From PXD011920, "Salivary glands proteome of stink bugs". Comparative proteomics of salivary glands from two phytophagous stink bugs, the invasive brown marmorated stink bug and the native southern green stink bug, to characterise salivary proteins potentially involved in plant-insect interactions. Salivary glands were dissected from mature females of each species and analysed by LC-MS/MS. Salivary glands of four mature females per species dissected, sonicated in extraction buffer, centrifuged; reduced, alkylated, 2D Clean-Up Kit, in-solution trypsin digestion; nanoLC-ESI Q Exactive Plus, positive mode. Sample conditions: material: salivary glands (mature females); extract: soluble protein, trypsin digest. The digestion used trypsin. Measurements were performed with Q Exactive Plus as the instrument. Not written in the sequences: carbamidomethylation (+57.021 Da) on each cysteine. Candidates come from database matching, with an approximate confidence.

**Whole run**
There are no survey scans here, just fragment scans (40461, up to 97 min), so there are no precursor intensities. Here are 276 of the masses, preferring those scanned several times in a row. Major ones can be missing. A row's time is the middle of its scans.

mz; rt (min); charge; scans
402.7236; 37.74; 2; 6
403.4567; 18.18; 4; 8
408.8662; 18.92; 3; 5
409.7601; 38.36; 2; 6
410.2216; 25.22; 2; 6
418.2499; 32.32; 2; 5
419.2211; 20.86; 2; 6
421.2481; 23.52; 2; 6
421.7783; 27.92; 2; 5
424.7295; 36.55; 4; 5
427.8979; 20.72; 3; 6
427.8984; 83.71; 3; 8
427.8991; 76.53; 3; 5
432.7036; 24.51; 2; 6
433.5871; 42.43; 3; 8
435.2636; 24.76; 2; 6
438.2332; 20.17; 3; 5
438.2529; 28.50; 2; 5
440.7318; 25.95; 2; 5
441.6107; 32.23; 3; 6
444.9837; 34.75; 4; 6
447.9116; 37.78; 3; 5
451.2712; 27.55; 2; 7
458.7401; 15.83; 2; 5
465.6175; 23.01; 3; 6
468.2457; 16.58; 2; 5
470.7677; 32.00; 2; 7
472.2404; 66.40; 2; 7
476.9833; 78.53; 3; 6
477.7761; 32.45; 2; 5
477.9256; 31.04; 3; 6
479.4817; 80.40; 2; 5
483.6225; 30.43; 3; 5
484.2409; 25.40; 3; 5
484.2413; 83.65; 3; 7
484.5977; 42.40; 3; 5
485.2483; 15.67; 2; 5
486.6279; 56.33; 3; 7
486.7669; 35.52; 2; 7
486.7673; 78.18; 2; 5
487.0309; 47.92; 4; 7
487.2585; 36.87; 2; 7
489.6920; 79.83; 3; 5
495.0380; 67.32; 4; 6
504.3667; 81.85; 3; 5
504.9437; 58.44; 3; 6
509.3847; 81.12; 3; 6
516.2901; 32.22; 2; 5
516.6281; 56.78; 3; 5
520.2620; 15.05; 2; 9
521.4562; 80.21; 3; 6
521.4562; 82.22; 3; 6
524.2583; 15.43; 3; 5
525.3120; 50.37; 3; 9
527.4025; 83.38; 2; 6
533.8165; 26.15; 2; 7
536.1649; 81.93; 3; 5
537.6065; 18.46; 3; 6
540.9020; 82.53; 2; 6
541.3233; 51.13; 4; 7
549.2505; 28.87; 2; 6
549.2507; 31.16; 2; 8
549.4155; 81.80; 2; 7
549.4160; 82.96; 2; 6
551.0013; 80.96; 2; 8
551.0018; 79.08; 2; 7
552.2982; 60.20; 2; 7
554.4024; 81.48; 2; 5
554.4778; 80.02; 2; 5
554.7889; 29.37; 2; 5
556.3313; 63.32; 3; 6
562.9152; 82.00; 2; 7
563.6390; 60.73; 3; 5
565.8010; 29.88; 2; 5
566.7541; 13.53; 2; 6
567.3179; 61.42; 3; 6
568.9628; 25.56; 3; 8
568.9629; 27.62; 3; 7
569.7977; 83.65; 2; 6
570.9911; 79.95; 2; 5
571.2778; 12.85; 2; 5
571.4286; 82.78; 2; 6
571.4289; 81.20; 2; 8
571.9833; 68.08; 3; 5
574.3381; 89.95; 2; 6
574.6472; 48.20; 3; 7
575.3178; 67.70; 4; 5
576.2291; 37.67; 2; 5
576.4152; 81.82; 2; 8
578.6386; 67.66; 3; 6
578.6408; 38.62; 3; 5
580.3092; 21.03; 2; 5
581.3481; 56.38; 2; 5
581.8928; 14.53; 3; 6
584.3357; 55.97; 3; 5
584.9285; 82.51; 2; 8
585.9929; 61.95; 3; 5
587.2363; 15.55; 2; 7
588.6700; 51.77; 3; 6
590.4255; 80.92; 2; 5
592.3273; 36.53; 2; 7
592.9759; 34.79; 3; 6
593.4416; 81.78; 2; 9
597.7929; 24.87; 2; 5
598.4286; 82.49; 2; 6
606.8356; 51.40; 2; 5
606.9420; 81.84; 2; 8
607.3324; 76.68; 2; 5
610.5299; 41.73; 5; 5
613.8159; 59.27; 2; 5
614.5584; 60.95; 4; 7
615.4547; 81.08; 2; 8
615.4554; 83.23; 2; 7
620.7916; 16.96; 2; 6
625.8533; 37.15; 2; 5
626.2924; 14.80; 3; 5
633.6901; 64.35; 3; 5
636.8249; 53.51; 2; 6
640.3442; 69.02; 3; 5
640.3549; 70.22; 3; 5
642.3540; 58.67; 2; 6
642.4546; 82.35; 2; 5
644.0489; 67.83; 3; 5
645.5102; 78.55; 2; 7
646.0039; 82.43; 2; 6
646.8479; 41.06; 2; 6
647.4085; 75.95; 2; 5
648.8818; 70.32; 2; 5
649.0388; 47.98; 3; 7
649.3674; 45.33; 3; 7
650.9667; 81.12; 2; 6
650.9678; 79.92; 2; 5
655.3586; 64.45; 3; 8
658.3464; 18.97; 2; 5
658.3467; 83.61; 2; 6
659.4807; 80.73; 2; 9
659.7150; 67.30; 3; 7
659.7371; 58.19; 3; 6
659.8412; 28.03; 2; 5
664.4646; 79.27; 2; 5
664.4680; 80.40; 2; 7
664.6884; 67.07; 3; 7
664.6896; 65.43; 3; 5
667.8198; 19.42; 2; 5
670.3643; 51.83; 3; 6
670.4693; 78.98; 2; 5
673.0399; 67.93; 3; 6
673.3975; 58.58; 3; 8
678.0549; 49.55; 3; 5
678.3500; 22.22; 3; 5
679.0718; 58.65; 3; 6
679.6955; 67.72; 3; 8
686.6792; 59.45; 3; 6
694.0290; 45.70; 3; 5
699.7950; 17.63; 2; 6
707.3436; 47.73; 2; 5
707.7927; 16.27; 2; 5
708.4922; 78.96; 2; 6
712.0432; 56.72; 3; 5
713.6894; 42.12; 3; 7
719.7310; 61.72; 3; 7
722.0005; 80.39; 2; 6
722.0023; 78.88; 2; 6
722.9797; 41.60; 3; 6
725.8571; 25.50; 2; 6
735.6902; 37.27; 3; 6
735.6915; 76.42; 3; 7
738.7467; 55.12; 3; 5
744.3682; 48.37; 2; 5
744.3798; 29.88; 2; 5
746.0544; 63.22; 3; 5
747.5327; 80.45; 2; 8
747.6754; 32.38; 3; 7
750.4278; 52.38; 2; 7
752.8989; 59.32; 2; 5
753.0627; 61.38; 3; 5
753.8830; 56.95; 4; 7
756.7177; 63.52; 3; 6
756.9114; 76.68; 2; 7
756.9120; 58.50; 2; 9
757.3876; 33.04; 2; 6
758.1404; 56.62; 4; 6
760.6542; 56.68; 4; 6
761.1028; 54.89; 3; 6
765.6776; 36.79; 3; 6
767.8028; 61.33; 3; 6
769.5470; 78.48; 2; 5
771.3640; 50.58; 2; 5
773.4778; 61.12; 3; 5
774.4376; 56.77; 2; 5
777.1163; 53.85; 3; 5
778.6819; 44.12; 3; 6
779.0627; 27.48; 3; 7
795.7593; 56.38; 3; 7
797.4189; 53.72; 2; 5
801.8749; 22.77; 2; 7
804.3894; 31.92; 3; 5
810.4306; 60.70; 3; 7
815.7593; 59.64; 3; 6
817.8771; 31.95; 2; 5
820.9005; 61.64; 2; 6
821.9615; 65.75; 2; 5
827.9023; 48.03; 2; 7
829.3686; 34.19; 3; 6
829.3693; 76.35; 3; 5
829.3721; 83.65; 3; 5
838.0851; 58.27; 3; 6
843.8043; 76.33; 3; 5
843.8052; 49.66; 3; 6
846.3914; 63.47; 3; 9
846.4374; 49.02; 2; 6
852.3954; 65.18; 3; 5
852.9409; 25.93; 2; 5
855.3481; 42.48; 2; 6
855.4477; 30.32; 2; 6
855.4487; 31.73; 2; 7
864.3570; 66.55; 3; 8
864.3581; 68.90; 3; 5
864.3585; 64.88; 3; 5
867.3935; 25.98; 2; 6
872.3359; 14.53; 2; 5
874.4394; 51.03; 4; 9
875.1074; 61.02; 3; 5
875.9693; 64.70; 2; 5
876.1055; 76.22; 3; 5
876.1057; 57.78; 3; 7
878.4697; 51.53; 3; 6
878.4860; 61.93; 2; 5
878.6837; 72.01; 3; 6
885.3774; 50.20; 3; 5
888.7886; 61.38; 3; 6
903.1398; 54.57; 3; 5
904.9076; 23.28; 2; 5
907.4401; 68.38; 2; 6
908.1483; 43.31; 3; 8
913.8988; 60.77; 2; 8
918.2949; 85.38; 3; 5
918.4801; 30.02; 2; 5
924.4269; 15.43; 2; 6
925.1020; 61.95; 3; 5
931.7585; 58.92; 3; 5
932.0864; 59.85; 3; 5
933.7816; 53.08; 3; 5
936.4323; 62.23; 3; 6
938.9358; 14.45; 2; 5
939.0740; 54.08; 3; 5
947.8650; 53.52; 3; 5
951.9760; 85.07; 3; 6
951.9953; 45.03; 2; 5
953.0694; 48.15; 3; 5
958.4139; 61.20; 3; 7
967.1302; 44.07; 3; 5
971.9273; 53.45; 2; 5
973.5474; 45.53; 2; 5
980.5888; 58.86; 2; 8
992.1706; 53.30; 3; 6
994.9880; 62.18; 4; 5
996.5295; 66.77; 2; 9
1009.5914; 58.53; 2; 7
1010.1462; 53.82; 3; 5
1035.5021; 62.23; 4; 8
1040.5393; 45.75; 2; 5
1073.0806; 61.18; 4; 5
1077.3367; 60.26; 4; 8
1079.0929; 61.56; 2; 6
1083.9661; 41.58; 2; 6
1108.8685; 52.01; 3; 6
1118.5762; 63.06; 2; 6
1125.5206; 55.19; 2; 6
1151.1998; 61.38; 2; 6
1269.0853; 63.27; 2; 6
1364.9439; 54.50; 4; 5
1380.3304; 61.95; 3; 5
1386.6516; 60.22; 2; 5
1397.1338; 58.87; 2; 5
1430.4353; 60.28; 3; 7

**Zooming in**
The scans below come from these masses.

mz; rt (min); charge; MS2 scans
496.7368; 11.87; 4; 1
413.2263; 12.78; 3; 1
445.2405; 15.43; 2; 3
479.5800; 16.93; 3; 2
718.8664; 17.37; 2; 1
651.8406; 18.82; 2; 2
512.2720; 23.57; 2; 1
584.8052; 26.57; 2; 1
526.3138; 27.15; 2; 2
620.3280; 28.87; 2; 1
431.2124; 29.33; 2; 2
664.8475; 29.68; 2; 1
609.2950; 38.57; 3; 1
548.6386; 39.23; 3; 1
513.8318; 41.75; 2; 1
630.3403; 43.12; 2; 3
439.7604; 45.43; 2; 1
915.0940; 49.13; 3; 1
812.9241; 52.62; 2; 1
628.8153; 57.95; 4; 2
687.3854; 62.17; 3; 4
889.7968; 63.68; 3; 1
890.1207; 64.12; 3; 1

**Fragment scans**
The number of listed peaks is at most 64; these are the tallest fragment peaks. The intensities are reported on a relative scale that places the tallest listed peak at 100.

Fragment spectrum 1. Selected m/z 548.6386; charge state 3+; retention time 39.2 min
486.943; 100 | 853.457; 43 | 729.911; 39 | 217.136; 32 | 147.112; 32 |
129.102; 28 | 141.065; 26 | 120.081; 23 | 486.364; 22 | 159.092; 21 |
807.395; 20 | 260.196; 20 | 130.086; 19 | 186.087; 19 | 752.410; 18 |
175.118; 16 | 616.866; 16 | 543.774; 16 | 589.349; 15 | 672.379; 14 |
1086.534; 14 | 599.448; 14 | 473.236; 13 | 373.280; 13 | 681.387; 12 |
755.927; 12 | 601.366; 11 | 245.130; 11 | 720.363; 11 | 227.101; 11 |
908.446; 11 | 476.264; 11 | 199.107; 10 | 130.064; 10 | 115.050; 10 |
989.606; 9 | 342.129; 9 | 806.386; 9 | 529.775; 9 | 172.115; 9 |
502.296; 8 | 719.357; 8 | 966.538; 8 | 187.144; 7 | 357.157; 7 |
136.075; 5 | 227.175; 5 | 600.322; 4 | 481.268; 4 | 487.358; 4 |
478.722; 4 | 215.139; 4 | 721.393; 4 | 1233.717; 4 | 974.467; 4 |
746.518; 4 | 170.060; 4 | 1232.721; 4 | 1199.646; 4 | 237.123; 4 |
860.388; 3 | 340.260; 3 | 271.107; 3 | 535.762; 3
Assigned peaks: y12+++ (486.943) | y12++ (729.911) | y1 (147.112) | y1-H2O (129.102) | F immonium (120.081) | y4 (486.364) | y2 (260.196) | y1-NH3 (130.086) | b3 (186.087) | y10++ (616.866) | y11-H2O++ (672.379) | y5 (599.448) | y3 (373.280) | y11++ (681.387) | b2 (115.050) | y8 (989.606) | internal PED (342.129) | y3++ (187.144) | y12-NH3++ (721.393) | y10 M+1 (1233.717) | y6 (746.518) | y10 (1232.721) | internal IIL (340.260)
Putative peptide: GGAPEDKENFIILIK (confidence 0.99)

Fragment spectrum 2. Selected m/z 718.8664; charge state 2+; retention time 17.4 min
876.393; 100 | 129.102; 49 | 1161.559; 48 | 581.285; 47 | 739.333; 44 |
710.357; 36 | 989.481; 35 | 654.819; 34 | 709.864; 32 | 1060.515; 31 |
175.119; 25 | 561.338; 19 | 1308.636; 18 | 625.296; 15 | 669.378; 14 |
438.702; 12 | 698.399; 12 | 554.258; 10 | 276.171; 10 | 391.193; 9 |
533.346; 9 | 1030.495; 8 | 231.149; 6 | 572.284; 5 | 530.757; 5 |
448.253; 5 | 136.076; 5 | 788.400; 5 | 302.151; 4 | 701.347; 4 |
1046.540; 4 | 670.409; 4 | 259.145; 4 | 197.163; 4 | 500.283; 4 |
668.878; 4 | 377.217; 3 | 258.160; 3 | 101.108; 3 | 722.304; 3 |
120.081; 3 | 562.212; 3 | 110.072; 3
Assigned peaks: y7 (876.393) | y10 (1161.559) | y10++ (581.285) | y6 (739.333) | prec-NH3++ (710.357) | y8 (989.481) | y11++ (654.819) | prec-H2O++ (709.864) | y9 (1060.515) | y1 (175.119) | b5 (561.338) | y11 (1308.636) | y5 (625.296) | y7++ (438.702) | b6 (698.399) | y4 (554.258) | b2 (276.171) | y3 (391.193) | a5 (533.346) | y10-H2O++ (572.284) | y9++ (530.757) | b4 (448.253) | Y immonium (136.076) | b9 (1046.540) | b2-NH3 (259.145) | b3 (377.217) | b2-H2O (258.160) | a1 (101.108) | y6-NH3 (722.304) | F immonium (120.081) | H immonium (110.072)
Putative peptide: KFTALHNAYSER (confidence 0.99)

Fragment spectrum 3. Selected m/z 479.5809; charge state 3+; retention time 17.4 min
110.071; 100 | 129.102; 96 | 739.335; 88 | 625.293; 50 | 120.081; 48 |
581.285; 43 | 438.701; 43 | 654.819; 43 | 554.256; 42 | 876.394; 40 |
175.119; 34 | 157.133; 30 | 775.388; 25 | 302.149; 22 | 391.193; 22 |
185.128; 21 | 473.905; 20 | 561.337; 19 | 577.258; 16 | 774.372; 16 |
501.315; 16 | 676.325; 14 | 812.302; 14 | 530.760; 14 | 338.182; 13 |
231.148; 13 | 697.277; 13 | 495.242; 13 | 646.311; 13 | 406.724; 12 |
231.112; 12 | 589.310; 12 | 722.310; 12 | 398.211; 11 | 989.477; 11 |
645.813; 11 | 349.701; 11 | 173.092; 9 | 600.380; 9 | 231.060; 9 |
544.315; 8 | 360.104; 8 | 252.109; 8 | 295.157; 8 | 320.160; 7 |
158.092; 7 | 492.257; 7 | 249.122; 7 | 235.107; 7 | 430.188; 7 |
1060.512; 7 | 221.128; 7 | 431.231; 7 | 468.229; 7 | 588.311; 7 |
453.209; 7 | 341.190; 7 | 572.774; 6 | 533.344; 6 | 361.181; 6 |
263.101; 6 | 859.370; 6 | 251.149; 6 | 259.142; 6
The same neutral mass as scan 2, in a different charge state and at about the same time. The peaks in common include scan 2's y6, y7, y7++, y8, y9, y9++, y10++ and y11++.
Assigned peaks: H immonium (110.071) | y6 (739.335) | y5 (625.293) | F immonium (120.081) | y10++ (581.285) | y7++ (438.701) | y11++ (654.819) | y4 (554.256) | y7 (876.394) | y1 (175.119) | internal AL-CO (157.133) | internal FTA-H2O (302.149) | y3 (391.193) | internal AL (185.128) | prec-NH3+++ (473.905) | b5 (561.337) | y9++ (530.760) | y8++ (495.242) | y11-NH3++ (646.311) | b7++ (406.724) | internal FT-H2O (231.112) | y6-NH3 (722.310) | b7-NH3++ (398.211) | y8 (989.477) | y11-H2O++ (645.813) | b6++ (349.701) | internal TA (173.092) | b5-NH3 (544.315) | internal HN (252.109) | internal FTA (320.160) | y1-NH3 (158.092) | internal FT (249.122) | internal AY (235.107) | y7-NH3++ (430.188) | y9 (1060.512) | internal FT-CO (221.128) | b4-NH3 (431.231) | b6-NH3++ (341.190) | y10-NH3++ (572.774) | a5 (533.344) | y7-NH3 (859.370) | internal LH (251.149) | b2-NH3 (259.142)
Putative peptide: KFTALHNAYSER (confidence 0.99)

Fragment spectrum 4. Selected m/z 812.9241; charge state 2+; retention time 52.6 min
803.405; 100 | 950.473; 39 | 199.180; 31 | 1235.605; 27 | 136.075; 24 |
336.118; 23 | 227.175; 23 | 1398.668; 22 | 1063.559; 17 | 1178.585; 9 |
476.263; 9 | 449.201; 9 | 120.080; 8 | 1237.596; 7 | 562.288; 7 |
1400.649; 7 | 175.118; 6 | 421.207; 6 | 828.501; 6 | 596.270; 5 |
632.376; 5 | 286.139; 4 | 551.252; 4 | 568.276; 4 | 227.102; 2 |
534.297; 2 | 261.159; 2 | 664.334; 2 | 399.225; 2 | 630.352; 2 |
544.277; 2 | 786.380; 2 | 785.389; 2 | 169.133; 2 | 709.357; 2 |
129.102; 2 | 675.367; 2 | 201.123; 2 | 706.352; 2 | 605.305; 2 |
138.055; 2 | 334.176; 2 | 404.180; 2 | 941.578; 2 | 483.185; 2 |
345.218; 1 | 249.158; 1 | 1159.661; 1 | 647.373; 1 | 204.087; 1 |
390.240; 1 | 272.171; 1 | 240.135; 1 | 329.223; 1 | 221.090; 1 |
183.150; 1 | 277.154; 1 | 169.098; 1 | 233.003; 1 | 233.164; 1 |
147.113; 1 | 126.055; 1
Assigned peaks: y7 (803.405) | y8 (950.473) | a2 (199.180) | y11 (1235.605) | Y immonium (136.075) | internal YGD (336.118) | b2 (227.175) | y12 (1398.668) | y9 (1063.559) | y10 (1178.585) | y4 (476.263) | internal LYGD (449.201) | F immonium (120.080) | b5 (562.288) | y1 (175.118) | internal GDL (286.139) | internal LF (261.159) | b5-H2O (544.277) | y7-NH3 (786.380) | y7-H2O (785.389) | b6 (675.367) | y6 (706.352) | y5 (605.305) | internal LYG (334.176) | internal LY-CO (249.158) | a6 (647.373) | b3 (390.240) | internal YG (221.090) | internal LY (277.154) | internal LF-CO (233.164)
Putative peptide: LLYGDLFPTEGMIR (confidence 0.99)

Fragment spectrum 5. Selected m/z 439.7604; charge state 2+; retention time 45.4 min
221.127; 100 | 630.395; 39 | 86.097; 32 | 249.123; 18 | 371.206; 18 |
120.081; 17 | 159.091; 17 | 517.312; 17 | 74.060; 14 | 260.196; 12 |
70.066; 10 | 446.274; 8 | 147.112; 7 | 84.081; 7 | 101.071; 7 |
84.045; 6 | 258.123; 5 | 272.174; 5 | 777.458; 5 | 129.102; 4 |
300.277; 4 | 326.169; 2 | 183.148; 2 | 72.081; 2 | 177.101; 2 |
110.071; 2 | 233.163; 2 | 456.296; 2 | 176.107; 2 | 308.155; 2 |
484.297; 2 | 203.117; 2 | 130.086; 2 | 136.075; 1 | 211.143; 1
Assigned peaks: a2 (221.127) | y5 (630.395) | L/I immonium (86.097) | b2 (249.123) | internal LAW (371.206) | F immonium (120.081) | W immonium (159.091) | y4 (517.312) | a1 (74.060) | y2 (260.196) | y3 (446.274) | y1 (147.112) | K-NH3 immonium (84.081) | internal AW (258.123) | y6 (777.458) | y1-H2O (129.102) | y1-NH3 (130.086)
Putative peptide: TFLAWIK (confidence 0.99)

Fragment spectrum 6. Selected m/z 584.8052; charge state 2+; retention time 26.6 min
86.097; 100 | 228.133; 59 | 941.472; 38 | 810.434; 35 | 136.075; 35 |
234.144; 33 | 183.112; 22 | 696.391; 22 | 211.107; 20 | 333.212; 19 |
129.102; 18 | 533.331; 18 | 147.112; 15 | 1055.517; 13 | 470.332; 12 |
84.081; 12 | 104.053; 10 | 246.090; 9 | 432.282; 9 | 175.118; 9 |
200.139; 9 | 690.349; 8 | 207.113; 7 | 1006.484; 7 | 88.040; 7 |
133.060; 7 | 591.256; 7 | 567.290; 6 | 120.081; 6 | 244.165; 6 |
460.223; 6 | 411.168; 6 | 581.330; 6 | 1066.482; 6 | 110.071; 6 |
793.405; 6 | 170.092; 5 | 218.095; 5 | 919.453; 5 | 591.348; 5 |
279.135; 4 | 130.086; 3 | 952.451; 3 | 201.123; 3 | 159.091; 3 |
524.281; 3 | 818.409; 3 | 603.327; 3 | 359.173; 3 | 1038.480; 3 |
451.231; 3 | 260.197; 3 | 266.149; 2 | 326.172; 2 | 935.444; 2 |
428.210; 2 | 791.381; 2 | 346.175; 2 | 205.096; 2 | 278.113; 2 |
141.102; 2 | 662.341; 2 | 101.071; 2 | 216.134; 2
Assigned peaks: L/I immonium (86.097) | b2 (228.133) | y8 (941.472) | y7 (810.434) | Y immonium (136.075) | y2 (234.144) | internal TV-H2O (183.112) | y6 (696.391) | b2-NH3 (211.107) | y3 (333.212) | y1-H2O (129.102) | y5 (533.331) | y1 (147.112) | y9 (1055.517) | K-NH3 immonium (84.081) | M immonium (104.053) | internal NM (246.090) | y4 (432.282) | a2 (200.139) | y7-NH3 (793.405) | internal NM-CO (218.095) | y1-NH3 (130.086) | internal TV (201.123) | b3 (359.173) | y9-NH3 (1038.480) | internal NY (278.113) | y2-H2O (216.134)
Putative peptide: LNMNYTVVSK (confidence 0.99)

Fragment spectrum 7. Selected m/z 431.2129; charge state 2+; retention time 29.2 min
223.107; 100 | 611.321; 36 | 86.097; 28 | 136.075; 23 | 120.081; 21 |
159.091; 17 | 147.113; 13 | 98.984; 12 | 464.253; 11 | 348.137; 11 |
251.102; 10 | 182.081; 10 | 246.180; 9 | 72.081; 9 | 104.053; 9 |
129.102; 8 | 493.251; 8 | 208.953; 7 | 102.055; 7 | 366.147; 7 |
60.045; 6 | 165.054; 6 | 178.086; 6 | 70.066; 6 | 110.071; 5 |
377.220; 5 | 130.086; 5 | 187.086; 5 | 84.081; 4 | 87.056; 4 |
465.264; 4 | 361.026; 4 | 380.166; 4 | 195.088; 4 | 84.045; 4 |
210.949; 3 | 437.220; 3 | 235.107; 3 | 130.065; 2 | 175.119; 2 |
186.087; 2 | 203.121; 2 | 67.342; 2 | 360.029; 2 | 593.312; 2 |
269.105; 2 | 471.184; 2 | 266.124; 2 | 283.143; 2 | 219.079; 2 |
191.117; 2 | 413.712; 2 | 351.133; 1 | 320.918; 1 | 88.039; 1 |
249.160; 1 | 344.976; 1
Assigned peaks: a2 (223.107) | y5 (611.321) | Y immonium (136.075) | F immonium (120.081) | y1 (147.113) | y4 (464.253) | internal FSM-H2O (348.137) | b2 (251.102) | y2 (246.180) | V immonium (72.081) | M immonium (104.053) | y1-H2O (129.102) | internal FSM (366.147) | a1 (60.045) | y3 (377.220) | y1-NH3 (130.086) | K-NH3 immonium (84.081) | internal FS (235.107) | y5-H2O (593.312) | internal SM (219.079)
Putative peptide: SYFSMVK (confidence 0.99)

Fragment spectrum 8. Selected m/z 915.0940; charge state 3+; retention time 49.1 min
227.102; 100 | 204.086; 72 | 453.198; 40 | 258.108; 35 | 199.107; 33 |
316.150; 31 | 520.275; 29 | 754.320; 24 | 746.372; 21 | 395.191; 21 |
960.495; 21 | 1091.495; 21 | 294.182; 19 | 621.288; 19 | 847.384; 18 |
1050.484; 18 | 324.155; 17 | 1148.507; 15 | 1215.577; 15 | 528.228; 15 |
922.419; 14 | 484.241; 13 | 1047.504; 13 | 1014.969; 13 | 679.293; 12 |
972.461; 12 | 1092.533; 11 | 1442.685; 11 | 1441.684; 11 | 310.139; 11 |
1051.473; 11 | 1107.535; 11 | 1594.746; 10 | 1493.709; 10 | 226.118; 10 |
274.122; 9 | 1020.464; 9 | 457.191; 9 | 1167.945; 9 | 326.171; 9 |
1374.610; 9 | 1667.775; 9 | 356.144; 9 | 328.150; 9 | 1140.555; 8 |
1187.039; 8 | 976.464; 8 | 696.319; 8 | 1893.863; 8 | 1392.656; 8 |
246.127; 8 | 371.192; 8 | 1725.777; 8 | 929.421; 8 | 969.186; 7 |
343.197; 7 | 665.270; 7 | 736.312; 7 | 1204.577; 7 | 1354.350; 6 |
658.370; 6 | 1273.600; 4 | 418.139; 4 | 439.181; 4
Assigned peaks: b3 (258.108) | y10 (1091.495) | y20++ (1050.484) | y19++ (1014.969) | y15 (1594.746) | y14 (1493.709) | y9 (1020.464) | y22++ (1187.039) | y13 (1392.656) | b4 (371.192) | y16 (1725.777) | a4 (343.197) | y11 (1204.577) | y6 (658.370)
Putative peptide: GEAICIATAMMTTSTIASCDHGFVAK (confidence 0.90)

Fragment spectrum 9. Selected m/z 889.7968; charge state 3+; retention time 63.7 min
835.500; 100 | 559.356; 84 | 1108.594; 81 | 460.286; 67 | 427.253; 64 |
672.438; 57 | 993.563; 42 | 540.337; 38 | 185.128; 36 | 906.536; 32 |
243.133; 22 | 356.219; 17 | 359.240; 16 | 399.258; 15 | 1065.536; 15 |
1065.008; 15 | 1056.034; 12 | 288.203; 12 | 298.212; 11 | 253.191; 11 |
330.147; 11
Assigned peaks: y7 (835.500) | y5 (559.356) | y10 (1108.594) | y4 (460.286) | b4 (427.253) | y6 (672.438) | y9 (993.563) | b5 (540.337) | b2 (185.128) | y8 (906.536) | internal LE (243.133) | internal LLE (356.219) | y3 (359.240) | a4 (399.258) | y2 (288.203) | b3 (298.212) | internal PMT (330.147)
Putative peptide: ALLELPMTISDNGGFDSAYLVTALR (confidence 0.99)

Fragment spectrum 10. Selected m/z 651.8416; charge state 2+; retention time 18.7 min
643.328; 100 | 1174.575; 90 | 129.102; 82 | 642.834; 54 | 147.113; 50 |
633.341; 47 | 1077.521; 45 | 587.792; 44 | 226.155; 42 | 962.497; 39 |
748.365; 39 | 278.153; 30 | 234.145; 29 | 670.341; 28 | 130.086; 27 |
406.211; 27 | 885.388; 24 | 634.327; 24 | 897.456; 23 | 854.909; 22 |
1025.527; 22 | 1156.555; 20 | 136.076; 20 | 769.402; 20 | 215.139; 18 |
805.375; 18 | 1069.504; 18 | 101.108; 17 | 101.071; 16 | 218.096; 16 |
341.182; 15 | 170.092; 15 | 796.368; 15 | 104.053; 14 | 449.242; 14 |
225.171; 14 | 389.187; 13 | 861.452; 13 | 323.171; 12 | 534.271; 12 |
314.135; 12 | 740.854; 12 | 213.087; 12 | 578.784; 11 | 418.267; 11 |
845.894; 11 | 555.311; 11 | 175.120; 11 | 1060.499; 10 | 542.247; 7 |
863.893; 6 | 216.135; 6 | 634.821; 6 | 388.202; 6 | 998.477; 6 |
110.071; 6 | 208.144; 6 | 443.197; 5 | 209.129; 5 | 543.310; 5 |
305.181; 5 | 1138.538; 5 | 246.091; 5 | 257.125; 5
Assigned peaks: prec-NH3++ (643.328) | y10 (1174.575) | y1-H2O (129.102) | prec-H2O++ (642.834) | y1 (147.113) | y5 (633.341) | y9 (1077.521) | y10++ (587.792) | b2 (226.155) | y8 (962.497) | y6 (748.365) | y2 (278.153) | b6 (670.341) | y1-NH3 (130.086) | y3 (406.211) | b9 (1025.527) | b10 (1156.555) | b7 (769.402) | internal TI (215.139) | a1 (101.108) | Q immonium (101.071) | b3 (341.182) | M immonium (104.053) | b8++ (449.242) | y3-NH3 (389.187) | y7 (861.452) | b3-H2O (323.171) | y4 (534.271) | internal PDT (314.135) | internal PD (213.087) | b10++ (578.784) | b5 (555.311) | y9-NH3 (1060.499) | internal PDTID (542.247) | y3-H2O (388.202) | b2-H2O (208.144) | b2-NH3 (209.129) | internal QQ (257.125)
Putative peptide: KPDTIDVQQMK (confidence 0.99)

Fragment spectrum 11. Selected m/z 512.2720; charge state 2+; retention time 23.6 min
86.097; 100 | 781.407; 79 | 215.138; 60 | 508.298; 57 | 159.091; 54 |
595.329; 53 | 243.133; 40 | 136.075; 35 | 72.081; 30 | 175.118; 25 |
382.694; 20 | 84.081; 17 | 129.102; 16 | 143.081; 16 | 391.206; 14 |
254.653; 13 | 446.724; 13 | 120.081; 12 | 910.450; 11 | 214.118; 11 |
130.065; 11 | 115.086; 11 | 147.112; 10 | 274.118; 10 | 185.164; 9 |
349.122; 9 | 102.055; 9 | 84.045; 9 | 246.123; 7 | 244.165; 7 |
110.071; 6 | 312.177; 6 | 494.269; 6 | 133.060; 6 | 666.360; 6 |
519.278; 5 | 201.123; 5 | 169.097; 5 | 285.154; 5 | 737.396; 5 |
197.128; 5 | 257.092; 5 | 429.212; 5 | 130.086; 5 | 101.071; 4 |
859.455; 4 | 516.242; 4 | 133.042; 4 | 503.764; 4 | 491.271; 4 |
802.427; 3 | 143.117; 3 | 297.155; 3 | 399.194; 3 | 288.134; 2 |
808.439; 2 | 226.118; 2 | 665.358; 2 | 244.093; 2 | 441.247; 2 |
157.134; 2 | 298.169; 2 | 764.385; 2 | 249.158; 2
Assigned peaks: L/I immonium (86.097) | y6 (781.407) | a2 (215.138) | y4 (508.298) | W immonium (159.091) | y5 (595.329) | b2 (243.133) | V immonium (72.081) | y1 (175.118) | y6-NH3++ (382.694) | y6++ (391.206) | y4++ (254.653) | y7-H2O++ (446.724) | y7 (910.450) | internal WS (274.118) | E immonium (102.055) | E-H2O immonium (84.045) | internal WS-CO (246.123) | H immonium (110.071) | y2 (312.177) | internal PV (197.128) | b3 (429.212) | b4 (516.242) | y4-NH3 (491.271) | y5++ (298.169) | y6-NH3 (764.385)
Putative peptide: LEWSPVHR (confidence 0.99)

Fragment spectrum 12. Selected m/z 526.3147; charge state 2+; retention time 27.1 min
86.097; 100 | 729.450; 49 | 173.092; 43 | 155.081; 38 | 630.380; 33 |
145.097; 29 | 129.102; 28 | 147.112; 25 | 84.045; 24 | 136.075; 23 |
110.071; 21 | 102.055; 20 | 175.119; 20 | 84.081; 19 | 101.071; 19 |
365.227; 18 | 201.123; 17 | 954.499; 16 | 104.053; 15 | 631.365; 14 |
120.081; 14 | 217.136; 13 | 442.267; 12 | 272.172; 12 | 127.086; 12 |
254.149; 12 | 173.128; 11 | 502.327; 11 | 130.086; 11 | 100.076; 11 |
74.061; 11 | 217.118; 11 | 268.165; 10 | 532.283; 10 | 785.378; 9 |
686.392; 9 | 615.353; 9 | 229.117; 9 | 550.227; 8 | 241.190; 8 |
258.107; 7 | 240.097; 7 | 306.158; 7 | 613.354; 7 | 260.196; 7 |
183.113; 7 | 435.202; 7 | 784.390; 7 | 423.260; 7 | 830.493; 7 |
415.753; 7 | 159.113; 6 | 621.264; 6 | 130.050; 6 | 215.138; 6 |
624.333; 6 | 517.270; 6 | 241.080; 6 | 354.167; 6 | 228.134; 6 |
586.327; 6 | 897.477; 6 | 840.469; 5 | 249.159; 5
Assigned peaks: none
Putative peptide: not identified

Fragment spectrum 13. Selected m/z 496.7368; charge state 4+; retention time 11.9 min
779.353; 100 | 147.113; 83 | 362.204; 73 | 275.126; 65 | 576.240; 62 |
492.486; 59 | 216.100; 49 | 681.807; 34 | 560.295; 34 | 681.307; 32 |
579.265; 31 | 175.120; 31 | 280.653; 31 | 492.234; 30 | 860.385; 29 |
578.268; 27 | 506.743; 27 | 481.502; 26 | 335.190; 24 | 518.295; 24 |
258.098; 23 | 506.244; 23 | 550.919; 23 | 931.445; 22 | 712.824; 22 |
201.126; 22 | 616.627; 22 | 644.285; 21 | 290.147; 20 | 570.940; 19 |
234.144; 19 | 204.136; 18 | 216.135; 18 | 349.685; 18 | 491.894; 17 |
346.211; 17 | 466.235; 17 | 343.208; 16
Assigned peaks: y1 (147.113) | b2 (275.126) | prec-NH3++++ (492.486) | b5 (560.295) | y5 (579.265) | b5++ (280.653) | prec-H2O++++ (492.234) | y8 (860.385) | b9++ M+1 (506.743) | y3 (335.190) | b9++ (506.244) | y13++ (712.824) | y12++ (644.285) | y2 (234.144) | y2-H2O (216.135)
Putative peptide: HHTAIHAENLGSHEDTSK (confidence 0.99)

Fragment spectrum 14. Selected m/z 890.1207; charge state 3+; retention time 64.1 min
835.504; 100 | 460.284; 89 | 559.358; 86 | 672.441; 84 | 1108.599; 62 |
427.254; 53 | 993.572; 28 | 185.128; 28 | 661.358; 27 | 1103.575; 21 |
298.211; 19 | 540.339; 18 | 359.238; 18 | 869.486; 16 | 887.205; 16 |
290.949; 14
Against scan 9, this peptide measures about 0.97 Da heavier. Recurring here: scan 9's b5, y3, y4, y5, y6, y7, y9 and y10.
Assigned peaks: y7 (835.504) | y4 (460.284) | y5 (559.358) | y6 (672.441) | y10 (1108.599) | b4 (427.254) | y9 (993.572) | b2 (185.128) | b3 (298.211) | b5 (540.339) | y3 (359.238) | b8 (869.486)
Putative peptide: ALLELPMTISDN[+0.9840]GGFDSAYLVTALR (confidence 0.90)

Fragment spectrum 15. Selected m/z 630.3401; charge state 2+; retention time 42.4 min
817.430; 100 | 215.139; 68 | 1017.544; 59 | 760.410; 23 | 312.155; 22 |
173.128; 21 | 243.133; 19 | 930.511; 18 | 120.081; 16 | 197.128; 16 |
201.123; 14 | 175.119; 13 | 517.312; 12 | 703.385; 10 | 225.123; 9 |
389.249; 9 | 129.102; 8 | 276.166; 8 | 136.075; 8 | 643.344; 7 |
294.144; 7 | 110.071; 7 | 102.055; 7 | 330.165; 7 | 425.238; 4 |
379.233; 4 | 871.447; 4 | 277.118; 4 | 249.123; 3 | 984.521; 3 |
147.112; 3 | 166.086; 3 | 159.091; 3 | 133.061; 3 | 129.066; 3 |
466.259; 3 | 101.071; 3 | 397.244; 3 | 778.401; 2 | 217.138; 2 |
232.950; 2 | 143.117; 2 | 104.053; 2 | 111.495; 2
Assigned peaks: y7 (817.430) | a2 (215.139) | y9 (1017.544) | y6 (760.410) | b3-H2O (312.155) | internal SL-CO (173.128) | b2 (243.133) | y8 (930.511) | internal SL (201.123) | y1 (175.119) | y4 (517.312) | y5 (703.385) | b2-H2O (225.123) | y3 (389.249) | y2 (276.166) | b3 (330.165) | b4-H2O (425.238) | b9 (984.521) | W immonium (159.091) | Q immonium (101.071)
Putative peptide: E[+14.0157]VSLGGWQLTR (confidence 0.90)

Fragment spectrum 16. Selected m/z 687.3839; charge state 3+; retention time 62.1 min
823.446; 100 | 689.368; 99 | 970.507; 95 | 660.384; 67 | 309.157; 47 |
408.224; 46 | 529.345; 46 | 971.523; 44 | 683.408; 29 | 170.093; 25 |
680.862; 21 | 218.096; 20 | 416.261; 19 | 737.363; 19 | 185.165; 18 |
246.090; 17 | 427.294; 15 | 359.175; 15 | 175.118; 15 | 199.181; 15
Assigned peaks: y6 (823.446) | y11++ (689.368) | y7 (970.507) | y5 (660.384) | internal PPN (309.157) | internal PPNV (408.224) | y4 (529.345) | b6 (683.408) | y11-NH3++ (680.862) | y3 (416.261) | a2 (185.165) | y1 (175.118)
Putative peptide: VLQQTLPPNVFYMLLQR (confidence 0.90)

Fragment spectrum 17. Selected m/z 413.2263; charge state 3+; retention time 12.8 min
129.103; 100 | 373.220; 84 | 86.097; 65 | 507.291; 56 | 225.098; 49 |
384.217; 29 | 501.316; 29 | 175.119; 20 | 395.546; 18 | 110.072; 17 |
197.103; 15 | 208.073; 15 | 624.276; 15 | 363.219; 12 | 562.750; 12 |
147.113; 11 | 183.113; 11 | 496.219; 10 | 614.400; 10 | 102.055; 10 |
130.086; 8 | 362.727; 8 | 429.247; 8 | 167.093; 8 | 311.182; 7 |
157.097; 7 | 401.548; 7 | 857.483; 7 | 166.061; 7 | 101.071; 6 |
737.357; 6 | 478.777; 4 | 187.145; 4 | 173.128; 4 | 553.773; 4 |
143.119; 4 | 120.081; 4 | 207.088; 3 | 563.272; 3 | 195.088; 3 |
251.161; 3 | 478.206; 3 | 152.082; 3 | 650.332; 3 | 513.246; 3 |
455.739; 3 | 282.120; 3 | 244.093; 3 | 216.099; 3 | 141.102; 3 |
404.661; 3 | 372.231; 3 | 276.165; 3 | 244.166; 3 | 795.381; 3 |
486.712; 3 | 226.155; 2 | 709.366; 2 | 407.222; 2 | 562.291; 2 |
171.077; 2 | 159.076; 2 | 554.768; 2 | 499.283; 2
Assigned peaks: internal GV-CO (129.103) | y3 (373.220) | L/I immonium (86.097) | y9++ (507.291) | b2 (225.098) | y10+++ (384.217) | y4 (501.316) | y1 (175.119) | H immonium (110.072) | a2 (197.103) | b6 (624.276) | y6-NH3++ (363.219) | b5 (496.219) | y5 (614.400) | y6-H2O++ (362.727) | y7++ (429.247) | internal HG-CO (167.093) | internal GV (157.097) | y7 (857.483) | Q immonium (101.071) | b7 (737.357) | y8++ (478.777) | b2-H2O (207.088) | internal HG (195.088) | y4++ (251.161) | b5-H2O (478.206) | b3 (282.120) | internal N[+0.9840]Q (244.093) | internal N[+0.9840]Q-CO (216.099) | y2 (276.165) | internal KP (226.155) | a7 (709.366) | prec-H2O+++ (407.222)
Putative peptide: SHGVN[+0.9840]QLKPTR (confidence 0.98)

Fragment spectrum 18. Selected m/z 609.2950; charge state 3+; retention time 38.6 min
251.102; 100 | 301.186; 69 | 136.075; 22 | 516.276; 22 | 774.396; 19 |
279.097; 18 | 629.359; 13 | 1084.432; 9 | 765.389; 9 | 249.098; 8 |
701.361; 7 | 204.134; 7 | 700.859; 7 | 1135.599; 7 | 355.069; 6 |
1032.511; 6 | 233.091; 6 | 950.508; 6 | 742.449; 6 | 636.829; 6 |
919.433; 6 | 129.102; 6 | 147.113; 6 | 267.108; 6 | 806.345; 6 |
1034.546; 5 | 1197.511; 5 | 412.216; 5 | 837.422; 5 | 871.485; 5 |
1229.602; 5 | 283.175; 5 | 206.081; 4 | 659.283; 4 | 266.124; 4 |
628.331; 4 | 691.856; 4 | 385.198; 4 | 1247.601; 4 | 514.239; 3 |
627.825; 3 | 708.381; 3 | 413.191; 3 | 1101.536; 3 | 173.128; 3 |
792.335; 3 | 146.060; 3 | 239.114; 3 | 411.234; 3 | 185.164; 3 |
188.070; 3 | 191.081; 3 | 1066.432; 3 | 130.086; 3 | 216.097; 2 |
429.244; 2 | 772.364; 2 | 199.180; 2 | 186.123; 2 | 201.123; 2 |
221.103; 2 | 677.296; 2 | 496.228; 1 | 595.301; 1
Assigned peaks: a2 (251.102) | y3 (301.186) | Y immonium (136.075) | y5 (516.276) | y14++ (774.396) | b2 (279.097) | y6 (629.359) | b9 (1084.432) | y14-H2O++ (765.389) | y13++ M+1 (701.361) | y2 (204.134) | y13++ (700.859) | y10 (1135.599) | y7 (742.449) | y11++ (636.829) | y1-H2O (129.102) | y1 (147.113) | y9 (1034.546) | b10 (1197.511) | y4-NH3 (412.216) | y8 (871.485) | y3-H2O (283.175) | internal GAH (266.124) | y11-H2O++ M+1 (628.331) | y13-H2O++ (691.856) | y11-H2O++ (627.825) | internal FGAH (413.191) | internal LS-CO (173.128) | b7 (792.335) | internal HT (239.114) | y4-H2O (411.234) | b9-H2O (1066.432) | y1-NH3 (130.086) | internal SQ (216.097) | y4 (429.244) | y2-H2O (186.123) | internal LS (201.123) | internal HT-H2O (221.103)
Putative peptide: DYFGAHTYELLSQPGK (confidence 0.99)

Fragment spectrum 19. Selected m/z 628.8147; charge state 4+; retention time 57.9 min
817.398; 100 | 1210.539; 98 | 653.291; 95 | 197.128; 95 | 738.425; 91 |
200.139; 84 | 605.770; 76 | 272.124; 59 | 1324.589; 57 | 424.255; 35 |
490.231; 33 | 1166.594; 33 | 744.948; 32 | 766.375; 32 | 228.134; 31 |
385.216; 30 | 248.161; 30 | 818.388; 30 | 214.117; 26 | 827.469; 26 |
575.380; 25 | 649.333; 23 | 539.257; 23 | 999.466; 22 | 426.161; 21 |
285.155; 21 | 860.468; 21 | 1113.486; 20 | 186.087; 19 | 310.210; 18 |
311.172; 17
Assigned peaks: none
Putative peptide: no reliable match

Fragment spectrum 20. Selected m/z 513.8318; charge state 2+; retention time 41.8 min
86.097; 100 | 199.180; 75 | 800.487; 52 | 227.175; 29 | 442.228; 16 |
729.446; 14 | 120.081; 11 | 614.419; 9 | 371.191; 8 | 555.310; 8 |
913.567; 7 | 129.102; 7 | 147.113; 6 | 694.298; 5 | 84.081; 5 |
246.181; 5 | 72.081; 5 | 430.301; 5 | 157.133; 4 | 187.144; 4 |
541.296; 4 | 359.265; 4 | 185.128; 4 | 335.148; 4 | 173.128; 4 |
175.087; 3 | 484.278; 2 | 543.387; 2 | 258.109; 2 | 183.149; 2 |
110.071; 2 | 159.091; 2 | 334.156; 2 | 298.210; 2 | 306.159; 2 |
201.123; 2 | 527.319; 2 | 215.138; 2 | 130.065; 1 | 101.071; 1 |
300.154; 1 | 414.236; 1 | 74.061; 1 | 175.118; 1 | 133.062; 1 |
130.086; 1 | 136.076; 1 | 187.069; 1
Assigned peaks: L/I immonium (86.097) | a2 (199.180) | y8 (800.487) | b2 (227.175) | y7 (729.446) | y6 (614.419) | internal LADA (371.191) | y9 (913.567) | y1-H2O (129.102) | y1 (147.113) | K-NH3 immonium (84.081) | y2 (246.181) | V immonium (72.081) | y4 (430.301) | internal LA-CO (157.133) | y3 (359.265) | internal LA (185.128) | b5 (484.278) | y5 (543.387) | internal ADA (258.109) | b3 (298.210) | internal LAD (300.154) | y1-NH3 (130.086) | internal AD (187.069)
Putative peptide: LLADALAIVK (confidence 0.99)

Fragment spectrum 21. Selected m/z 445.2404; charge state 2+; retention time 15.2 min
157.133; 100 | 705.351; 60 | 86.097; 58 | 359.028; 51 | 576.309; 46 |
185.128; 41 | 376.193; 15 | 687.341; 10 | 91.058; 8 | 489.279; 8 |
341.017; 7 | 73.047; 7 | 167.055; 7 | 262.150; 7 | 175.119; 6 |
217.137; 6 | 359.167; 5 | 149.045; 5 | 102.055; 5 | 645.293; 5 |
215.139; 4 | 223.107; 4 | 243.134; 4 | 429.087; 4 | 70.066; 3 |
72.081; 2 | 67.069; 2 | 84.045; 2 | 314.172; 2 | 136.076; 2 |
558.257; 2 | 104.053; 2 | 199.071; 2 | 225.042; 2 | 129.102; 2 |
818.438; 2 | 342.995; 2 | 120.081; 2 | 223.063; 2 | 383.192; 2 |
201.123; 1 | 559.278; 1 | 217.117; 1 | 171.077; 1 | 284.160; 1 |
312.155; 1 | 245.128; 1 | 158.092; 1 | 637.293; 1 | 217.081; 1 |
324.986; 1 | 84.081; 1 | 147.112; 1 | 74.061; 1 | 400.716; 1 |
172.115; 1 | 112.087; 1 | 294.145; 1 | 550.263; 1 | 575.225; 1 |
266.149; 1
Assigned peaks: a2 (157.133) | y6 (705.351) | L/I immonium (86.097) | y5 (576.309) | b2 (185.128) | y3 (376.193) | y6-H2O (687.341) | y4 (489.279) | y2 (262.150) | y1 (175.119) | y3-NH3 (359.167) | E immonium (102.055) | internal LE-CO (215.139) | internal LE (243.134) | E-H2O immonium (84.045) | b3 (314.172) | internal ES-H2O (199.071) | y7 (818.438) | b4-H2O (383.192) | internal SI (201.123) | y5-NH3 (559.278) | y1-NH3 (158.092) | internal ES (217.081) | y7-H2O++ (400.716) | R-NH3 immonium (112.087)
Putative peptide: ALESINSR (confidence 0.99)

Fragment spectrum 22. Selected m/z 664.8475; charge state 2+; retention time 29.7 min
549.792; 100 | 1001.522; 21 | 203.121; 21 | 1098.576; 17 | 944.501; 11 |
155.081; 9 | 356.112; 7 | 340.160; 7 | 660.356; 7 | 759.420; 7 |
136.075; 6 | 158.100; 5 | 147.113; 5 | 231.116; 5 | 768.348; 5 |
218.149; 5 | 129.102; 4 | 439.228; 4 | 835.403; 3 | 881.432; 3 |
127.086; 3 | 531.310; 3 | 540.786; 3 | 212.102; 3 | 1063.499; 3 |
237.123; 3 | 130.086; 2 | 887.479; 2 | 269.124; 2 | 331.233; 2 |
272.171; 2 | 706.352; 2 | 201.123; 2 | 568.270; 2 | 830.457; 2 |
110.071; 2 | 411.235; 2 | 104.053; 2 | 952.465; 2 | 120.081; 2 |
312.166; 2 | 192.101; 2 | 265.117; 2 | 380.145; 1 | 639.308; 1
Assigned peaks: none
Putative peptide: unidentified

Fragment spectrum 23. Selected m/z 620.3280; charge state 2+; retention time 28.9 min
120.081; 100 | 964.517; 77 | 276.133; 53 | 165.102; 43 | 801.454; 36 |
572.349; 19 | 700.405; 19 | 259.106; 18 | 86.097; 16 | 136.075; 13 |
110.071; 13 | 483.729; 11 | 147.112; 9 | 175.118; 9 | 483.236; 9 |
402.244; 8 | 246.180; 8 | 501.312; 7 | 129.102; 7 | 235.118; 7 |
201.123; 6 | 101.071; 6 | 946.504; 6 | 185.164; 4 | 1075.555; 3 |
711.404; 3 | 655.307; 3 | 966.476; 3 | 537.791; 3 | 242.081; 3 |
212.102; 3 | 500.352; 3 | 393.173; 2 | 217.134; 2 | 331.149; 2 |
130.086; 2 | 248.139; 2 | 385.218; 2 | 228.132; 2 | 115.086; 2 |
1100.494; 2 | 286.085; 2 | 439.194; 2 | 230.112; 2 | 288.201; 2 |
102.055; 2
Assigned peaks: F immonium (120.081) | y8 (964.517) | b2 (276.133) | y7 (801.454) | y5 (572.349) | y6 (700.405) | b2-NH3 (259.106) | L/I immonium (86.097) | Y immonium (136.075) | y1 (175.118) | y3 (402.244) | y4 (501.312) | Q immonium (101.071) | y8-H2O (946.504) | y9-NH3 (1075.555) | y9-H2O++ (537.791) | internal TQ-H2O (212.102) | internal QYT (393.173) | a2 (248.139) | y3-NH3 (385.218) | internal NI (228.132) | b3 (439.194) | internal TQ (230.112) | y2 (288.201)
Putative peptide: FQYTQAVNIR (confidence 0.99)

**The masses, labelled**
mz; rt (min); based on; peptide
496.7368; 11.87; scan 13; HHTAIHAENLGSHEDTSK
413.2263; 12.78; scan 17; SHGVN[+0.9840]QLKPTR
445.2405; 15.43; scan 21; ALESINSR
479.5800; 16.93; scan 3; KFTALHNAYSER
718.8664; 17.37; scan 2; KFTALHNAYSER
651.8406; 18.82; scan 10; KPDTIDVQQMK
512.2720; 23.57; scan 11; LEWSPVHR
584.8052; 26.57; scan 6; LNMNYTVVSK
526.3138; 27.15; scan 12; unassigned
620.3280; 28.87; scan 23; FQYTQAVNIR
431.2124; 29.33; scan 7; SYFSMVK
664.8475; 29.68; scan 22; unassigned
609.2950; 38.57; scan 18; DYFGAHTYELLSQPGK
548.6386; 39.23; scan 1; GGAPEDKENFIILIK
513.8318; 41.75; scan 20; LLADALAIVK
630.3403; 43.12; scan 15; E[+14.0157]VSLGGWQLTR
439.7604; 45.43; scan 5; TFLAWIK
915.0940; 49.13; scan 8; GEAICIATAMMTTSTIASCDHGFVAK
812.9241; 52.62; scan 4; LLYGDLFPTEGMIR
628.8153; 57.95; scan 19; unassigned
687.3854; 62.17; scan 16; VLQQTLPPNVFYMLLQR
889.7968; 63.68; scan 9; ALLELPMTISDNGGFDSAYLVTALR
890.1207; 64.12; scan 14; ALLELPMTISDN[+0.9840]GGFDSAYLVTALR